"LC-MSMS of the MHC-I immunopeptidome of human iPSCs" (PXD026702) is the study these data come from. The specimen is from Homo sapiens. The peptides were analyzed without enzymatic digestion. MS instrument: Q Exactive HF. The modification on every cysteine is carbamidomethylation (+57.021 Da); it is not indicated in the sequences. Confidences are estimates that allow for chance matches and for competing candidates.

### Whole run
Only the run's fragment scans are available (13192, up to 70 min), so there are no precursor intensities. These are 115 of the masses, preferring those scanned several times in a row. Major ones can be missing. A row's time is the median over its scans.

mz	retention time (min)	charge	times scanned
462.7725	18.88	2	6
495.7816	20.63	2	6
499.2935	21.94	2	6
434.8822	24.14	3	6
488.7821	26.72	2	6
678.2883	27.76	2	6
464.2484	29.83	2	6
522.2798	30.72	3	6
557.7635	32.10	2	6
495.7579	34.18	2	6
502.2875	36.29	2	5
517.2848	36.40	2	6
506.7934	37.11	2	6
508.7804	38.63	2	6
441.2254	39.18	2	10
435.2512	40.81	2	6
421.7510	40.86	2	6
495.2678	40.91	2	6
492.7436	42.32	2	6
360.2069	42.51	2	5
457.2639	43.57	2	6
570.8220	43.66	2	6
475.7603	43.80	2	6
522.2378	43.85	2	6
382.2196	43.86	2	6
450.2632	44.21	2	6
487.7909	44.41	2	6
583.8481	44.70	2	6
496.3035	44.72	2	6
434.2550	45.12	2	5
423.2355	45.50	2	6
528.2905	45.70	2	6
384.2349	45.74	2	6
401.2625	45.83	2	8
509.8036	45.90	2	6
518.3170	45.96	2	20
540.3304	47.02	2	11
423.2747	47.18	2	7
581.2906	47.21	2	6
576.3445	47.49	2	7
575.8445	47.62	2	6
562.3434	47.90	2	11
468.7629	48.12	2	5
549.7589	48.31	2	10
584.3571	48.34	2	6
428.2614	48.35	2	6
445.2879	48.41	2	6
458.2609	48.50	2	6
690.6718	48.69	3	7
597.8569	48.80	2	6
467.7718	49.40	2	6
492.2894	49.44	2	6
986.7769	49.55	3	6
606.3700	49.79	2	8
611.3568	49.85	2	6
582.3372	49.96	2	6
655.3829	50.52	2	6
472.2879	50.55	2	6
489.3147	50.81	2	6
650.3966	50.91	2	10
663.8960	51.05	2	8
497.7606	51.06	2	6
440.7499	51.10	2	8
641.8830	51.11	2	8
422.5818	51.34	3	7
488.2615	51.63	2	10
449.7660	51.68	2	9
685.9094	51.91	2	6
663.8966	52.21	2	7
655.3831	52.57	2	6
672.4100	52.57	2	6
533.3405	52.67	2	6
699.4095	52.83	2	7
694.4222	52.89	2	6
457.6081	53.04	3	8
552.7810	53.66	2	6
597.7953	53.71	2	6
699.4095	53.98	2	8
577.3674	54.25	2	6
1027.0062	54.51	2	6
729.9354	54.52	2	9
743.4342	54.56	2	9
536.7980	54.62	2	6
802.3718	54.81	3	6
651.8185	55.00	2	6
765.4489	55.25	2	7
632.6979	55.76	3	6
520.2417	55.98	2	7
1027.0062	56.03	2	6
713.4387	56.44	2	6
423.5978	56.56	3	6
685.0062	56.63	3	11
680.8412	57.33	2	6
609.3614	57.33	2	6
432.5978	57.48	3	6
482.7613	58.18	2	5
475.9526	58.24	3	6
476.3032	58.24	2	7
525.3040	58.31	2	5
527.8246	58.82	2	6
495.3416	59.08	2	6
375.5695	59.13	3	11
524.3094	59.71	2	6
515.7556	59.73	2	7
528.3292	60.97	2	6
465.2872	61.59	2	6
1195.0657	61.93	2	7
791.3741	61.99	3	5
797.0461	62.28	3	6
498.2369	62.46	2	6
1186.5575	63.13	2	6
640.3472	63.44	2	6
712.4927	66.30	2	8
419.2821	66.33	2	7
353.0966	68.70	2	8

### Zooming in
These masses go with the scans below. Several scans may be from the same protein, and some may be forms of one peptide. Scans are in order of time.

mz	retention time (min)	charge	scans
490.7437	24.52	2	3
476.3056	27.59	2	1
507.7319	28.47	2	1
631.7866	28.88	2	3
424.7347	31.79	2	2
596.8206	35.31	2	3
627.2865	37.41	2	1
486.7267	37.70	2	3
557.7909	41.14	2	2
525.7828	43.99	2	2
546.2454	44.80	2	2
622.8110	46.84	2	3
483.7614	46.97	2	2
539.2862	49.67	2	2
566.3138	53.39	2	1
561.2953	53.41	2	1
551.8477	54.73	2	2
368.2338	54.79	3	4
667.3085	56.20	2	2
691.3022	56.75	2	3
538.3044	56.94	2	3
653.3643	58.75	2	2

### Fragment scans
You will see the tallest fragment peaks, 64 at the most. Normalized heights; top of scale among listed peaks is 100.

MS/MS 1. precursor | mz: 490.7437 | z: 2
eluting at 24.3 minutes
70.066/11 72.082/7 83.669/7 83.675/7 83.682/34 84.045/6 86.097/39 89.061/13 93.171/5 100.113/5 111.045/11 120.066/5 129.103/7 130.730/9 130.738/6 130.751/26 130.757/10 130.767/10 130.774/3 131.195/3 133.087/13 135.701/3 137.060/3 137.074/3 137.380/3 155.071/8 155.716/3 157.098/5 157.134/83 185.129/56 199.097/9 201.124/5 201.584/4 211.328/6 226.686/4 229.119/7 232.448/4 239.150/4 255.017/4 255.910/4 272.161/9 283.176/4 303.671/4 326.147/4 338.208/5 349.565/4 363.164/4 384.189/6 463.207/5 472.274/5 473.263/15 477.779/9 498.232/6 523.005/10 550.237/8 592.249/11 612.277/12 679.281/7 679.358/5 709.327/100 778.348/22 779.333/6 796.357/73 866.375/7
Peak identities:
384.189 y3 +HEV
498.232 y4 +N
612.277 y5 +N
709.327 y6 +P
796.357 y7 +S
185.129 b2 +AL
272.161 b3 +S
229.119 y2-H2O
778.348 y7-H2O
779.333 y7-NH3
157.134 a2
201.124 int. LS
326.147 int. PNN
463.207 int. PNNH
592.249 int. PNNHE
70.066 immonium P
72.082 immonium V
84.045 immonium E-H2O
86.097 immonium L/I
Call: ALSPNNHEV
ID confidence: confident
Other candidates: nothing close
Source protein: Actin-related protein 2/3 complex subunit 1A (ARPC1A, Q92747)

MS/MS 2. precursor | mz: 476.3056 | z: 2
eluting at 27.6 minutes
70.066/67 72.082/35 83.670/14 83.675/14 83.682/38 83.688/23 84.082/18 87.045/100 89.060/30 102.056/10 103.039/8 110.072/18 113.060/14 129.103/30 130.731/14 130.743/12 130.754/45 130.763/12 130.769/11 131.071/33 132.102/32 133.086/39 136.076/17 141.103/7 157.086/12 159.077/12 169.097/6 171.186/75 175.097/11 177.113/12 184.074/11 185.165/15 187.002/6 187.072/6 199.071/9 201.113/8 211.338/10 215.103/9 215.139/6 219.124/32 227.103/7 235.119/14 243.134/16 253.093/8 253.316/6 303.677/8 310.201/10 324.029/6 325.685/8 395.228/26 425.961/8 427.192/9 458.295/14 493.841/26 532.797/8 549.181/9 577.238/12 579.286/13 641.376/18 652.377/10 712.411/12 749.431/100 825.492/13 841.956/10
Peak identities: nothing assigned
Call: unassigned

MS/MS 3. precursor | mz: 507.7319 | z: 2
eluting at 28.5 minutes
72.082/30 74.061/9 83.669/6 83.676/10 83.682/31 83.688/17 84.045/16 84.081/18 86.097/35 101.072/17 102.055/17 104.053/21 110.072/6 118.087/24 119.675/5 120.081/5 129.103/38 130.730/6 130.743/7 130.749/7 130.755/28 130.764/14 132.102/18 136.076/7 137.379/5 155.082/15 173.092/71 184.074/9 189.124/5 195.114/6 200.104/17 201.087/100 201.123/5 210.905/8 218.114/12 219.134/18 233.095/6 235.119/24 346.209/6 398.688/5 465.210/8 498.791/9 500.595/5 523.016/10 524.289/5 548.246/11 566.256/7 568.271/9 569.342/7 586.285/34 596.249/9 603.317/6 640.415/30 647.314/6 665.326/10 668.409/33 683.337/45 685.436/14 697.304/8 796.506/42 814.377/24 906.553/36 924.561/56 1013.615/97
Peak identities:
118.087 y1 +V
219.134 y2 +T
586.285 y5 +HTE
683.337 y6 +P
814.377 y7 +M
201.087 b2 +AE
201.123 y2-H2O
568.271 y5-H2O
665.326 y6-H2O
398.688 y7-H2O(2+)
173.092 a2
465.210 int. PHTE
566.256 int. PHTET
72.082 immonium V
74.061 immonium T
84.045 immonium E-H2O
102.055 immonium E
104.053 immonium M
110.072 immonium H
Call: AEMPHTETV
ID confidence: confident
Other candidates: nothing close
Source protein: Homeobox protein NANOG (NANOG, Q9H9S0) (or a close relative)

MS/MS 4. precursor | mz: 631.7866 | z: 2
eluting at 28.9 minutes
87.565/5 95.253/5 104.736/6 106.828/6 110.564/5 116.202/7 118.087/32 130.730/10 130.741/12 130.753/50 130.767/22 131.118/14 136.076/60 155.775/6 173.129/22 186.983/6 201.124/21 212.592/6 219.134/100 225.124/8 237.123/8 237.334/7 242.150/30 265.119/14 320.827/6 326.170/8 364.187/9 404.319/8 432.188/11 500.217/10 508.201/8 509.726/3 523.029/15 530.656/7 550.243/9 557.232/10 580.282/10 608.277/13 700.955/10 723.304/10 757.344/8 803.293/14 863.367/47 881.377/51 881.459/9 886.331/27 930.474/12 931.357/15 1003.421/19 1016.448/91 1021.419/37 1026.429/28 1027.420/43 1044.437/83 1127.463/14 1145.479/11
Peak identities:
118.087 y1 +V
219.134 y2 +T
1021.419 y9
242.150 b2 +IQ
608.277 b5 +DNH
723.304 b6 +D
881.377 b8 +GT
1044.437 b9 +Y
1145.479 b10 +T
201.124 y2-H2O
364.187 y3-H2O
1003.421 y9-H2O
225.124 b2-NH3
863.367 b8-H2O
432.188 b8-H2O(2+)
1026.429 b9-H2O
1027.420 b9-NH3
1127.463 b10-H2O
580.282 a5
1016.448 a9
237.123 int. TY-CO
265.119 int. TY
136.076 immonium Y
Call: IQDNHDGTYTV
ID confidence: confident
Other candidates: nothing close
Source protein: Filamin-A (FLNA, P21333)

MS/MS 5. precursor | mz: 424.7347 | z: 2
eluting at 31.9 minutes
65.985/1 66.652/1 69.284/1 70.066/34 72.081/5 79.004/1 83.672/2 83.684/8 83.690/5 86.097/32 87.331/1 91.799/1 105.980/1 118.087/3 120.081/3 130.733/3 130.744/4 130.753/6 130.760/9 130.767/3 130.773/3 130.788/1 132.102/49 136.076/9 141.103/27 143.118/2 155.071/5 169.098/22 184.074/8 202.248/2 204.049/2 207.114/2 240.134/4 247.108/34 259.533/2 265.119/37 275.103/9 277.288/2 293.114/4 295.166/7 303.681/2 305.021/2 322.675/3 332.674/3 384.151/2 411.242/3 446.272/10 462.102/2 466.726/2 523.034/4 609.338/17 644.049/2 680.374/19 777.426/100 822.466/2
Peak identities:
132.102 y1 +L
446.272 y4 +SRA
609.338 y5 +Y
680.374 y6 +A
777.426 y7 +P
169.098 b2 +AP
240.134 b3 +A
141.103 a2
70.066 immonium P
86.097 immonium L/I
136.076 immonium Y
Call: APAYSRAL
ID confidence: probable
Other candidates: nothing close
Source protein: Heat shock protein beta-1 (HSPB1, P04792)

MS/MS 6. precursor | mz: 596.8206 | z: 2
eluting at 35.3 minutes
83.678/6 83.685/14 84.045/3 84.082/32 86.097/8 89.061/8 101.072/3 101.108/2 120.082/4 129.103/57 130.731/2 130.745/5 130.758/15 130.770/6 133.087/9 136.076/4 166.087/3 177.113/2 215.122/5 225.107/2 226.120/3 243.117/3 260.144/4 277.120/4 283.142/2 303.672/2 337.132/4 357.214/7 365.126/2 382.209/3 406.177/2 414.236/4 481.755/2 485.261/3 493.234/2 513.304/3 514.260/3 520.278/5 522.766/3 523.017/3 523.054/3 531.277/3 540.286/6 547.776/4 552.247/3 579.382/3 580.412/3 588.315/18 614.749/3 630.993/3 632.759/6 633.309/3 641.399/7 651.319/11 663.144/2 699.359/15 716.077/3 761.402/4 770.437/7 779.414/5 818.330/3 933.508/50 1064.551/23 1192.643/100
Peak identities:
357.214 y3 +PQL
414.236 y4 +G
513.304 y5 +V
641.399 y6 +K
770.437 y7 +E
933.508 y8 +Y
1064.551 y9 +M
260.144 b2 +KM
552.247 b4 +YE
779.414 b6 +KV
531.277 b9(2+) +GPQ
243.117 b2-NH3
406.177 b3-NH3
761.402 b6-H2O
522.766 b9-NH3(2+)
101.108 a1
588.315 precursor-NH3(2+)
1192.643 precursor
283.142 int. GPQ
382.209 int. VGPQ
520.278 int. YEKV
84.045 immonium E-H2O
84.082 immonium K-NH3
86.097 immonium L/I
101.072 immonium Q
136.076 immonium Y
Call: KMYEKVGPQL
ID confidence: probable
Other candidates: nothing close
Source protein: ATPase MORC2 (MORC2, Q9Y6X9)

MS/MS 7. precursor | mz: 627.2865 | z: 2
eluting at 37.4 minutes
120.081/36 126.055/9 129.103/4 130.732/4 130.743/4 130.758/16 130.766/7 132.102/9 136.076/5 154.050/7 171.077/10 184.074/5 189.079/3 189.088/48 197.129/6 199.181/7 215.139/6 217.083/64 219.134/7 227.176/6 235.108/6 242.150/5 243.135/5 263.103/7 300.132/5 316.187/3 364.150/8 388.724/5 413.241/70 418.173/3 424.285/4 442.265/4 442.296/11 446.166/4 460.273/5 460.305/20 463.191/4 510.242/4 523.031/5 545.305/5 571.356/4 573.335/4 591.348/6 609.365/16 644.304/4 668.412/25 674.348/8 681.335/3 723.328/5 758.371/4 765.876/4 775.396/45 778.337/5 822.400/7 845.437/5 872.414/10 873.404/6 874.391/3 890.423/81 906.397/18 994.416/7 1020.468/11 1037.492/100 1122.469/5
Peak identities:
132.102 y1 +L
545.305 y4 +REQ
674.348 y5 +E
775.396 y6 +T
890.423 y7 +D
1037.492 y8 +F
217.083 b2 +SE
364.150 b3 +F
994.416 b8
1122.469 b9 +Q
242.150 y2-H2O
243.135 y2-NH3
758.371 y6-NH3
872.414 y7-H2O
873.404 y7-NH3
1020.468 y8-NH3
510.242 y8-H2O(2+)
189.088 a2
235.108 int. FD-CO
263.103 int. FD
120.081 immonium F
Call: SEFDTEREQL
ID confidence: confident
Other candidates: nothing close
Source protein: Cortactin-binding protein 2 (CTTNBP2, Q8WZ74)

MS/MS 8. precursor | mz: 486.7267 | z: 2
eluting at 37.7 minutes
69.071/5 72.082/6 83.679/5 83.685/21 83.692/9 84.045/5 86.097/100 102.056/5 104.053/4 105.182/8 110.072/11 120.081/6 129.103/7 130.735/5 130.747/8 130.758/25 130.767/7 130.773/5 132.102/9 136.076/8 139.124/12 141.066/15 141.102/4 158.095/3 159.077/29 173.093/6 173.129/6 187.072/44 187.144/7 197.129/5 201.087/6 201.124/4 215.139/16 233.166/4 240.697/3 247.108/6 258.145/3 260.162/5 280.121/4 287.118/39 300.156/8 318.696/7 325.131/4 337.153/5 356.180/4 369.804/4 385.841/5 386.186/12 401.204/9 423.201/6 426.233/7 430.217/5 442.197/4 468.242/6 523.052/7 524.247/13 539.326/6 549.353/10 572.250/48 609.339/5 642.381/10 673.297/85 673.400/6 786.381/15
Peak identities:
287.118 y2 +HM
386.186 y3 +V
572.250 y5 +GE
673.297 y6 +T
337.153 y6(2+)
786.381 y7 +I
187.072 b2 +GE
300.156 b3 +I
401.204 b4 +T
159.077 a2
187.144 int. IT-CO
197.129 int. IT-H2O
215.139 int. IT
423.201 int. GEVH
72.082 immonium V
84.045 immonium E-H2O
86.097 immonium L/I
102.056 immonium E
104.053 immonium M
110.072 immonium H
Call: GEITGEVHM
ID confidence: confident
Other candidates: nothing close
Source protein: Filamin-B (FLNB, O75369)

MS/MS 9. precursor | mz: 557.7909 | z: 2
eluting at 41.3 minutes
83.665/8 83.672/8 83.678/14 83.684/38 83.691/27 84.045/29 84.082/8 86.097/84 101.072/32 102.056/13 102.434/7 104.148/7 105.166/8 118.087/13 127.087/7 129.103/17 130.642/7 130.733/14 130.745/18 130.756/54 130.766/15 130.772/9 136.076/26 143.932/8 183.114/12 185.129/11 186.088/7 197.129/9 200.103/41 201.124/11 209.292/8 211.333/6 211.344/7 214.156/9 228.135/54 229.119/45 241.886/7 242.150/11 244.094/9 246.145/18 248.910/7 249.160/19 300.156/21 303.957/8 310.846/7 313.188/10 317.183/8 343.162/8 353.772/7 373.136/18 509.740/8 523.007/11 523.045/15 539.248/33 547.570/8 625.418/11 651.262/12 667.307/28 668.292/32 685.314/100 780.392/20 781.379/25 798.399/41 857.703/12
Peak identities:
118.087 y1 +V
246.145 y2 +Q
317.183 y3 +A
242.150 b2 +QL
313.188 b3 +A
685.314 b6 +NEE
798.399 b7 +I
228.135 y2-H2O
229.119 y2-NH3
300.156 y3-NH3
539.248 b5-NH3
667.307 b6-H2O
668.292 b6-NH3
780.392 b7-H2O
781.379 b7-NH3
101.072 a1
214.156 a2
185.129 int. LA
186.088 int. AN
200.103 int. AQ
244.094 int. NE
373.136 int. NEE
84.045 immonium E-H2O
86.097 immonium L/I
102.056 immonium E
Call: QLANEEIAQV
ID confidence: confident
Other candidates: nothing close
Source protein: Transforming acidic coiled-coil-containing protein 3 (TACC3, Q9Y6A5)

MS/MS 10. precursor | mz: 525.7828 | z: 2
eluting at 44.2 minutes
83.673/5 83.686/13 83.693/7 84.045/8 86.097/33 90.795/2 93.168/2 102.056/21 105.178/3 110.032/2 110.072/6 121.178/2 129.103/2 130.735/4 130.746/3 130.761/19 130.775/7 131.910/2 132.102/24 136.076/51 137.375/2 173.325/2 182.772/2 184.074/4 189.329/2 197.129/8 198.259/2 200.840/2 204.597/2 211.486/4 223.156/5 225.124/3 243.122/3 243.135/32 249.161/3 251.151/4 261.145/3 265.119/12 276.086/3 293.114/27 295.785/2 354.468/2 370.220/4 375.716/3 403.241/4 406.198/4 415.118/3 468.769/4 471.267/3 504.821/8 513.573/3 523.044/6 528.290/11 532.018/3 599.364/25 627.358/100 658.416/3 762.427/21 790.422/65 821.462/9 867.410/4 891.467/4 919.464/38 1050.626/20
Peak identities:
132.102 y1 +L
261.145 y2 +E
370.220 b3 +NRV
471.267 b4 +T
528.290 b5 +G
627.358 b6 +V
790.422 b7 +Y
919.464 b8 +E
243.135 y2-H2O
406.198 y3-H2O
599.364 a6
762.427 a7
891.467 a8
265.119 int. YE-CO
293.114 int. YE
84.045 immonium E-H2O
86.097 immonium L/I
102.056 immonium E
136.076 immonium Y
Call: NRVTGVYEL
ID confidence: confident
Other candidates: nothing close
Source protein: Kinesin-like protein KIF1A (KIF1A, Q12756)

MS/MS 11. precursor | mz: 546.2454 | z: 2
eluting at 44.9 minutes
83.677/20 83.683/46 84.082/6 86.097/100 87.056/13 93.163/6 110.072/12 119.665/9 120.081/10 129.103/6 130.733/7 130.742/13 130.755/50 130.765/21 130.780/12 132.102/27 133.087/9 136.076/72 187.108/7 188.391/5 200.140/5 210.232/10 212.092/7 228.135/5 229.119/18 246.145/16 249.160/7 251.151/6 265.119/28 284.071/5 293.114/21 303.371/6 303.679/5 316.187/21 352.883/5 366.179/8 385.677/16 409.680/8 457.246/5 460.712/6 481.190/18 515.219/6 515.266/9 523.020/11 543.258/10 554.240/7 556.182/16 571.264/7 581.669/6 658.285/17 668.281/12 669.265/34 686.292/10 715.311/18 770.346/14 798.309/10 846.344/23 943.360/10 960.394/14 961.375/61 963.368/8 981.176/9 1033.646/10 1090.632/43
Peak identities:
132.102 y1 +L
246.145 y2 +N
686.292 y6
293.114 b2 +YE
543.258 b4 +IH
658.285 b5 +D
715.311 b6 +G
846.344 b7 +M
960.394 b8 +N
228.135 y2-H2O
229.119 y2-NH3
668.281 y6-H2O
669.265 y6-NH3
943.360 b8-NH3
265.119 a2
515.266 a4
251.151 int. IH
366.179 int. IHD
86.097 immonium L/I
87.056 immonium N
110.072 immonium H
136.076 immonium Y
Call: YEIHDGMNL
ID confidence: confident
Other candidates: nothing close
Source protein: Ubiquitin-like protein 5 (UBL5, Q9BZL1)

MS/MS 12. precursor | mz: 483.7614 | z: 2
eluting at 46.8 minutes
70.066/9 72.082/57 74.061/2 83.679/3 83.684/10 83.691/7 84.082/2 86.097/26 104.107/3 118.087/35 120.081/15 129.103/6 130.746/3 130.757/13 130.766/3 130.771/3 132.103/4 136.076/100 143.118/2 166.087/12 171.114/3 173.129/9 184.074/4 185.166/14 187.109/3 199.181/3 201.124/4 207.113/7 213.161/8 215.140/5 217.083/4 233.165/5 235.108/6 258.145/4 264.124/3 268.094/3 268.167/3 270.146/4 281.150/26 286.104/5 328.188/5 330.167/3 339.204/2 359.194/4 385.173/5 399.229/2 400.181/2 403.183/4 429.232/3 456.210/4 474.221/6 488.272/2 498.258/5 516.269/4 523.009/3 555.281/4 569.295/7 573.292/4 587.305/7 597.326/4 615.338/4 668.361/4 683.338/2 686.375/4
Peak identities:
118.087 y1 +V
281.150 y2 +Y
213.161 b2 +VL
328.188 b3 +D
429.232 b4 +T
516.269 b5 +S
615.338 b6 +V
686.375 b7 +A
498.258 b5-H2O
597.326 b6-H2O
668.361 b7-H2O
185.166 a2
488.272 a5
143.118 int. VA-CO
171.114 int. VA
187.109 int. SV
207.113 int. AY-CO
217.083 int. DT
235.108 int. AY
258.145 int. SVA
330.167 int. LDT
359.194 int. TSVA
403.183 int. DTSV
72.082 immonium V
74.061 immonium T
86.097 immonium L/I
136.076 immonium Y
Call: VLDTSVAYV
ID confidence: confident
Other candidates: nothing close
Source protein: Kinesin-like protein KIF1A (KIF1A, Q12756)

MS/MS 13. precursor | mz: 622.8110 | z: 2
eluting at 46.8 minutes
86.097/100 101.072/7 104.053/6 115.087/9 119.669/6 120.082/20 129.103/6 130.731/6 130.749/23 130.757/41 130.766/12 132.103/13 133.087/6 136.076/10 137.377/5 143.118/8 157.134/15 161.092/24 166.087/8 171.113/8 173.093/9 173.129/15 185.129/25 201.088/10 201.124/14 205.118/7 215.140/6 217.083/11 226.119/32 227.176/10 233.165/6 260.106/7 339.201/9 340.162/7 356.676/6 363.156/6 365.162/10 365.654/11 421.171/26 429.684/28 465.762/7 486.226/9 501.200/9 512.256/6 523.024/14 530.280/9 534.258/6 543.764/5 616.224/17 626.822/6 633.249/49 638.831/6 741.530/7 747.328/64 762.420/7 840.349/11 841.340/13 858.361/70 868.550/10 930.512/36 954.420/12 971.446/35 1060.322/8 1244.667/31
Peak identities:
161.092 y2 +AA
260.106 b2 +QM
633.249 b5 +MQN
858.361 b7 +PQ
971.446 b8 +I
501.200 b4-H2O
616.224 b5-NH3
840.349 b7-H2O
841.340 b7-NH3
954.420 b8-NH3
101.072 a1
363.156 a3
339.201 int. PQI
340.162 int. QNP
86.097 immonium L/I
104.053 immonium M
Call: QMMQNPQILAA
ID confidence: confident
Other candidates: nothing close
Source protein: Nucleosome assembly protein 1-like 1 (NAP1L1, P55209)

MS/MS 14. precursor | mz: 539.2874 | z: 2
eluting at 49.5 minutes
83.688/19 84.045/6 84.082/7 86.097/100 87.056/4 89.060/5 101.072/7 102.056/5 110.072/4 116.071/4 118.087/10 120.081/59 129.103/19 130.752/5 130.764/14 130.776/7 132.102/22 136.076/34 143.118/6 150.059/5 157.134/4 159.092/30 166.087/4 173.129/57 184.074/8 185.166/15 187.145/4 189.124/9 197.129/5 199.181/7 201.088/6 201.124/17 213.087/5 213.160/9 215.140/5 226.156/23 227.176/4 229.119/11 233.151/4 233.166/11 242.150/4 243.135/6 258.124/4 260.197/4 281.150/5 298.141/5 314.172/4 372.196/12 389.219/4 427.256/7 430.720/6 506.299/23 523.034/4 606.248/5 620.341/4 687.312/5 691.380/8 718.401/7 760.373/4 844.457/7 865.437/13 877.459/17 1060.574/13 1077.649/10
Peak identities:
118.087 y1 +V
281.150 y2 +Y
506.299 y4 +PK
620.341 y5 +N
691.380 y6 +A
877.459 y7 +W
201.124 b2 +SL
430.720 y7-NH3(2+)
173.129 a2
226.156 int. PK
258.124 int. WA
389.219 int. PKY
84.082 immonium K-NH3
86.097 immonium L/I
87.056 immonium N
136.076 immonium Y
159.092 immonium W
Call: SLWANPKYV
ID confidence: probable
Other candidates: nothing close
Source protein: Branched-chain-amino-acid aminotransferase, cytosolic (BCAT1, P54687)

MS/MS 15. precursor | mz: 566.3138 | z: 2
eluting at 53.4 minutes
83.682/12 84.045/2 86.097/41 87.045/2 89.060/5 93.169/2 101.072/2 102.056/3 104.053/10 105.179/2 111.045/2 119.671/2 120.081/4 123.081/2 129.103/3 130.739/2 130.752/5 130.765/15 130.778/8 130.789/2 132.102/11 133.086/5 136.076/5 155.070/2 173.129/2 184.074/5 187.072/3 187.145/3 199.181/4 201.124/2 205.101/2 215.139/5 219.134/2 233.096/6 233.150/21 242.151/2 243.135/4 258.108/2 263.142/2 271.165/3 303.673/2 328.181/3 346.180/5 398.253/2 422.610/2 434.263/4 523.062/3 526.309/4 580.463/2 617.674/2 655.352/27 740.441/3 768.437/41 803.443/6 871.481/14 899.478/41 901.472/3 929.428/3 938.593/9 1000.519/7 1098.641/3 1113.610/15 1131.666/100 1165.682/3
Peak identities:
132.102 y1 +L
233.150 y2 +T
398.253 b3 +RLQ
526.309 b4 +Q
655.352 b5 +E
328.181 b5(2+)
768.437 b6 +L
899.478 b7 +M
1000.519 b8 +T
215.139 y2-H2O
346.180 y3-H2O
740.441 a6
871.481 a7
205.101 int. MT-CO
233.096 int. MT
242.151 int. LQ
243.135 int. EL
258.108 int. QE
84.045 immonium E-H2O
86.097 immonium L/I
101.072 immonium Q
102.056 immonium E
104.053 immonium M
Call: RLQQELMTL
ID confidence: probable
Other candidates: nothing close
Source protein: Ubiquitin-conjugating enzyme E2 C (UBE2C, O00762)

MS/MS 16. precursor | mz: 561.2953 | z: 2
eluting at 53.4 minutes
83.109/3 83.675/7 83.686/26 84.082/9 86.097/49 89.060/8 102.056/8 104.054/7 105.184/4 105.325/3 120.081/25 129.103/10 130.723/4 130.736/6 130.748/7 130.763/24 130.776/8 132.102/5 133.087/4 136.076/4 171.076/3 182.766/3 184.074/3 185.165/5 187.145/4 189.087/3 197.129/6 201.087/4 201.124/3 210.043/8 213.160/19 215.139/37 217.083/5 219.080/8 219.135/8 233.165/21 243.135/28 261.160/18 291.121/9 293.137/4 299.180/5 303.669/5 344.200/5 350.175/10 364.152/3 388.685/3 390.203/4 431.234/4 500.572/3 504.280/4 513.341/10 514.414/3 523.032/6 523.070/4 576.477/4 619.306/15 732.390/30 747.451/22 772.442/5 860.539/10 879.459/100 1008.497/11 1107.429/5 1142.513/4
Peak identities:
132.102 y1 +I
219.135 y2 +S
504.280 y4 +RE
619.306 y5 +D
732.390 y6 +L
879.459 y7 +F
1008.497 y8 +E
243.135 b2 +LE
390.203 b3 +F
201.124 y2-H2O
215.139 a2
189.087 int. ES-CO
217.083 int. ES
233.165 int. FL-CO
261.160 int. FL
86.097 immonium L/I
102.056 immonium E
120.081 immonium F
Call: LEFLDRESI
ID confidence: confident
Other candidates: nothing close
Source protein: Filamin-A (FLNA, P21333) (or a close relative)

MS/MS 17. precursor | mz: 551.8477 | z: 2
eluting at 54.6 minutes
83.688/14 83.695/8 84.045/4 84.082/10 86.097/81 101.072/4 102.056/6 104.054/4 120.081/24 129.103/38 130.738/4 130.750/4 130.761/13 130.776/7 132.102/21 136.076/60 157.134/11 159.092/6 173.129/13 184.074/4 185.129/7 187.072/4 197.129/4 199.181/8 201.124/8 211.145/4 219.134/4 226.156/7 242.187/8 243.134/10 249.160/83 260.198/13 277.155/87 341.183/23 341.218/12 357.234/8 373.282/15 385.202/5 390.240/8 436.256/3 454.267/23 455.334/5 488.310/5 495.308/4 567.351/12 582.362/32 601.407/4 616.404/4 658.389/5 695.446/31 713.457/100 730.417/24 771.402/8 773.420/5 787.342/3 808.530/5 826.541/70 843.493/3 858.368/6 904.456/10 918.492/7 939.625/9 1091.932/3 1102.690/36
Peak identities:
132.102 y1 +L
260.198 y2 +K
373.282 y3 +I
488.310 y4 +D
616.404 y5 +K
713.457 y6 +P
357.234 y6(2+)
826.541 y7 +L
939.625 y8 +L
277.155 b2 +YL
390.240 b3 +L
730.417 b6 +PKD
843.493 b7 +I
242.187 y2-H2O
695.446 y6-H2O
808.530 y7-H2O
249.160 a2
1102.690 precursor
211.145 int. LP
226.156 int. PK
341.183 int. PKD
454.267 int. LPKD
582.362 int. PKDIK
84.082 immonium K-NH3
86.097 immonium L/I
136.076 immonium Y
Call: YLLPKDIKL
ID confidence: confident
Other candidates: nothing close
Source protein: Ras-like protein family member 11A (RASL11A, Q6T310)

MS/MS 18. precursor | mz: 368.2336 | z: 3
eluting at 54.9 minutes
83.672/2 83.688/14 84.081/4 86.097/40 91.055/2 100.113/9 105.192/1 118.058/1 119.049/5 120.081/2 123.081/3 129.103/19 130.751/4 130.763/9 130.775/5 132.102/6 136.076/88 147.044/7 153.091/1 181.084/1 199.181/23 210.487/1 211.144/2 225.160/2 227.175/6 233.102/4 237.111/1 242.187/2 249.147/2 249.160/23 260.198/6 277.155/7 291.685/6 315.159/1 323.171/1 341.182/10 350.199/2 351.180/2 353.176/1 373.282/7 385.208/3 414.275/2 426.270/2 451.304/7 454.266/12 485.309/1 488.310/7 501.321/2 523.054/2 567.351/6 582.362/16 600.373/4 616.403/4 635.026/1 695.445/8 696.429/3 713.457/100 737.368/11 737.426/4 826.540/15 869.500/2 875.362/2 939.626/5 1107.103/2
Same neutral mass as scan 17, in a different charge state and at about the same time. Recurring here: that scan's y1, y2, y3, y4, y5, y6, y7 and y8.
Peak identities:
132.102 y1 +L
260.198 y2 +K
373.282 y3 +I
488.310 y4 +D
616.403 y5 +K
713.457 y6 +P
826.540 y7 +L
939.626 y8 +L
277.155 b2 +YL
242.187 y2-H2O
695.445 y6-H2O
696.429 y6-NH3
249.160 a2
199.181 int. LL-CO
211.144 int. LP
227.175 int. LL
341.182 int. PKD
454.266 int. LPKD
485.309 int. KDIK
582.362 int. PKDIK
84.081 immonium K-NH3
86.097 immonium L/I
136.076 immonium Y
Call: YLLPKDIKL
ID confidence: confident
Other candidates: nothing close
Source protein: Ras-like protein family member 11A (RASL11A, Q6T310)

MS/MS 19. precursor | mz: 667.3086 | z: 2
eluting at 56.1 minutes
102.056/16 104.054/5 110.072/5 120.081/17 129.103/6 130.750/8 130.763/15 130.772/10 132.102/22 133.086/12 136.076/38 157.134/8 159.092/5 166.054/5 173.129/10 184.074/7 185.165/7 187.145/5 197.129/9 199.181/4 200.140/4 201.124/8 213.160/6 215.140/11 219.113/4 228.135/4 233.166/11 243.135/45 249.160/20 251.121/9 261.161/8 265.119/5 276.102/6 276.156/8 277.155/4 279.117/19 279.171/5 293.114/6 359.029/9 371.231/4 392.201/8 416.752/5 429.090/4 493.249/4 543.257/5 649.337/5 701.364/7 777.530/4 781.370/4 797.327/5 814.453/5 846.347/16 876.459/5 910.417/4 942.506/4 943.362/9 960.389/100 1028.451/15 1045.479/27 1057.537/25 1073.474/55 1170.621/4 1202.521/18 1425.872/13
Compared with scan 11, this peptide measures about 242.13 Da heavier. Shared peaks include scan 11's b2, b4, b7, b8 and y1.
Peak identities:
132.102 y1 +L
293.114 b2 +YE
543.257 b4 +IH
846.347 b7 +DGM
960.389 b8 +N
1073.474 b9 +L
1202.521 b10 +E
243.135 y2-H2O
910.417 y8-H2O
943.362 b8-NH3
265.119 a2
1045.479 a9
200.140 int. NL-CO
228.135 int. NL
102.056 immonium E
104.054 immonium M
110.072 immonium H
136.076 immonium Y
Call: YEIHDGMNLEL
ID confidence: confident
Other candidates: nothing close
Source protein: Ubiquitin-like protein 5 (UBL5, Q9BZL1)

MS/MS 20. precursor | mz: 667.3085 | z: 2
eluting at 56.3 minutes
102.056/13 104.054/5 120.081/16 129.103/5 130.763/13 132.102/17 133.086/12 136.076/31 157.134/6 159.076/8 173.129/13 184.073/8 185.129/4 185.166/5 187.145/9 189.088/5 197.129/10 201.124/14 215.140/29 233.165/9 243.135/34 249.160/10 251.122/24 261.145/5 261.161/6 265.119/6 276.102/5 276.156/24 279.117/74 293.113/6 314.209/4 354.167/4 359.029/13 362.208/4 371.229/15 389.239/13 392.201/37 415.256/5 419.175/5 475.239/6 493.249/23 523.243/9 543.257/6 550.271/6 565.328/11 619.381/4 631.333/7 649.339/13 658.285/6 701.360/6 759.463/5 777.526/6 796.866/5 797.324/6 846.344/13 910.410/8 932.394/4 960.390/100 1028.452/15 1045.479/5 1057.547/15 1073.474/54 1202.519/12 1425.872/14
The same precursor as scan 19 and at about the same time. Recurring here: that scan's b2, b4, b7, b8, b9, b10 and y1.
Peak identities:
132.102 y1 +L
261.145 y2 +E
293.113 b2 +YE
543.257 b4 +IH
658.285 b5 +D
846.344 b7 +GM
960.390 b8 +N
1073.474 b9 +L
1202.519 b10 +E
243.135 y2-H2O
910.410 y8-H2O
265.119 a2
932.394 a8
1045.479 a9
102.056 immonium E
104.054 immonium M
136.076 immonium Y
Call: YEIHDGMNLEL
ID confidence: confident
Other candidates: nothing close
Source protein: Ubiquitin-like protein 5 (UBL5, Q9BZL1)

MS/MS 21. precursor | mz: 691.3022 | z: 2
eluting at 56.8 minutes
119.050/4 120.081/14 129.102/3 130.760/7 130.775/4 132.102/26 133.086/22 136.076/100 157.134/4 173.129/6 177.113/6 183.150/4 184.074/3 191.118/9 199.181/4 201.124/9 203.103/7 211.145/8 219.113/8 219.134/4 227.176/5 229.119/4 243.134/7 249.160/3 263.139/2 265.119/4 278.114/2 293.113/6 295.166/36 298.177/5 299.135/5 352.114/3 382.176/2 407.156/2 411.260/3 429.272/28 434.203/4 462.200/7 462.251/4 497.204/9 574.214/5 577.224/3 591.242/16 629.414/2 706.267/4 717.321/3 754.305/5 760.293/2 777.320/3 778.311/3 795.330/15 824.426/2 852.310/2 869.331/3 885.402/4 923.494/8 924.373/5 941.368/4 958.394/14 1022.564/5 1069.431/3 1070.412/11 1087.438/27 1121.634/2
Peak identities:
132.102 y1 +L
295.166 y2 +Y
885.402 y7
219.113 b2 +FA
382.176 b3 +Y
497.204 b4 +D
795.330 b7 +PSN
958.394 b8 +Y
1087.438 b9 +E
777.320 b7-H2O
778.311 b7-NH3
941.368 b8-NH3
1069.431 b9-H2O
1070.412 b9-NH3
191.118 a2
265.119 int. YE-CO
278.114 int. NY
293.113 int. YE
299.135 int. PSN
407.156 int. NYE
462.200 int. PSNY
591.242 int. PSNYE
754.305 int. PSNYEY
120.081 immonium F
136.076 immonium Y
Call: FAYDPSNYEYL
ID confidence: confident
Other candidates: nothing close
Source protein: Armadillo repeat-containing protein 7 (ARMC7, Q9H6L4)

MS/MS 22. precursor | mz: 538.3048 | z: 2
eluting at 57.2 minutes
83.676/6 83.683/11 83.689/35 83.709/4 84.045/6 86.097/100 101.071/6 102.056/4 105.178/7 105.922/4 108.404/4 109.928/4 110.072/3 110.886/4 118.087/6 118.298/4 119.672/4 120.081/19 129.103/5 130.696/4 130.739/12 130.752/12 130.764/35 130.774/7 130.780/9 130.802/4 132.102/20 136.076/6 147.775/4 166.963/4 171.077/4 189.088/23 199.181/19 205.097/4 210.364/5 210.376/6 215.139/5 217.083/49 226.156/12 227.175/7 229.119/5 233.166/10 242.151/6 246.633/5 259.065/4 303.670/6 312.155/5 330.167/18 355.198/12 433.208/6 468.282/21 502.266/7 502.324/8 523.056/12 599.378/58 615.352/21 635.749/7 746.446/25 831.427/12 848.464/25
Peak identities:
132.102 y1 +L
502.324 y4 +KEI
599.378 y5 +P
746.446 y6 +F
217.083 b2 +SE
330.167 b3 +I
831.427 b7
227.175 y2-H2O
312.155 b3-H2O
189.088 a2
226.156 int. PK
355.198 int. PKE
468.282 int. PKEI
502.266 int. FPKE
84.045 immonium E-H2O
86.097 immonium L/I
102.056 immonium E
120.081 immonium F
Call: SEIFPKEIL
ID confidence: confident
Other candidates: nothing close
Source protein: Sal-like protein 4 (SALL4, Q9UJQ4)

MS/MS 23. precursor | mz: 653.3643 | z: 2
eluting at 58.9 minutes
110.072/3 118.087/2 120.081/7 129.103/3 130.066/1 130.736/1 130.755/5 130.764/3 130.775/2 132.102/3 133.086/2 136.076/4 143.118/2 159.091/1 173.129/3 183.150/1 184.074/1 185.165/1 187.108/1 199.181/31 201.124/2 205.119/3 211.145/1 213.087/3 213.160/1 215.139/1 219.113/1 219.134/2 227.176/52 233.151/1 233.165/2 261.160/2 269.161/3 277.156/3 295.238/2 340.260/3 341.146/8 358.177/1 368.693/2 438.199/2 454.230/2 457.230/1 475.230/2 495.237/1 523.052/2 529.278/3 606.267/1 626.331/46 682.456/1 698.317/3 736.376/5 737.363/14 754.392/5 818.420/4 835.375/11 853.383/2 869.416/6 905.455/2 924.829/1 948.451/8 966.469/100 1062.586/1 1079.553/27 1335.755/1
Peak identities:
132.102 y1 +L
269.161 y2 +H
529.278 y4 +PY
626.331 y5 +P
754.392 y6 +Q
869.416 y7 +D
966.469 y8 +P
1079.553 y9 +L
227.176 b2 +LL
340.260 b3 +L
737.363 y6-NH3
948.451 y8-H2O
475.230 y8-NH3(2+)
199.181 a2
183.150 int. LP-CO
211.145 int. LP
213.087 int. PD
341.146 int. PDQ
358.177 int. PPY
438.199 int. PDQP
454.230 int. LPDQ
495.237 int. PPYH
698.317 int. PDQPPY
110.072 immonium H
136.076 immonium Y
Call: LLLPDQPPYHL
ID confidence: confident
Other candidates: nothing close
Source protein: Ubiquitin/ISG15-conjugating enzyme E2 L6 (UBE2L6, O14933)

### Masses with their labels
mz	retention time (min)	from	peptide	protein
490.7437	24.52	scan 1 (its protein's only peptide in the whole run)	ALSPNNHEV	ARPC1A (rests on one peptide)
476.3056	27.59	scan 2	not assigned	-
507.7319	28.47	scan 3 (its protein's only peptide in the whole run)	AEMPHTETV	NANOG (or a close relative) (rests on one peptide)
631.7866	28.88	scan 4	IQDNHDGTYTV	FLNA
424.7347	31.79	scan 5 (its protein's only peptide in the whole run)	APAYSRAL	HSPB1 (rests on one peptide)
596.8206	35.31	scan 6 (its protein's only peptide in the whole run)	KMYEKVGPQL	MORC2 (rests on one peptide)
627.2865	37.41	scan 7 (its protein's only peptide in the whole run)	SEFDTEREQL	CTTNBP2 (rests on one peptide)
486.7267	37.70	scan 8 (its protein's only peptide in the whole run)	GEITGEVHM	FLNB (rests on one peptide)
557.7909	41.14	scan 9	QLANEEIAQV	TACC3
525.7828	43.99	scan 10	NRVTGVYEL	KIF1A
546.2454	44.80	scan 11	YEIHDGMNL	UBL5
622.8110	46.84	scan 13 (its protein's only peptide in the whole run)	QMMQNPQILAA	NAP1L1 (rests on one peptide)
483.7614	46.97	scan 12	VLDTSVAYV	KIF1A
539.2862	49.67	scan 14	SLWANPKYV	BCAT1
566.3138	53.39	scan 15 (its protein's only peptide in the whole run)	RLQQELMTL	UBE2C (rests on one peptide)
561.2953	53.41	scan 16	LEFLDRESI	FLNA (or a close relative)
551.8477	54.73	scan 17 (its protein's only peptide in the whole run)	YLLPKDIKL	RASL11A (rests on one peptide)
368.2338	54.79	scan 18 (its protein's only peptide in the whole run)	YLLPKDIKL	RASL11A (rests on one peptide)
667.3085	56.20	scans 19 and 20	YEIHDGMNLEL	UBL5
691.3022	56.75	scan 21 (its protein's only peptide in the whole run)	FAYDPSNYEYL	ARMC7 (rests on one peptide)
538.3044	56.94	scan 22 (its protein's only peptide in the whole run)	SEIFPKEIL	SALL4 (rests on one peptide)
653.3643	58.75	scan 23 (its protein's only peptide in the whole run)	LLLPDQPPYHL	UBE2L6 (rests on one peptide)

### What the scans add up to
- Scans 4 and 16: 2 peptides of Filamin-A (FLNA, P21333). These scans cover residues 111-119 and 1596-1606 of its 2647 residues. 1 of the peptides could also come from a close relative.
- Scans 10 and 12: 2 peptides of Kinesin-like protein KIF1A (KIF1A, Q12756). These scans cover residues 1319-1327 and 1347-1355 of its 1690 residues.
- Scans 11, 19 and 20: 2 peptides of Ubiquitin-like protein 5 (UBL5, Q9BZL1). These scans cover residues 60-70 of its 73 residues.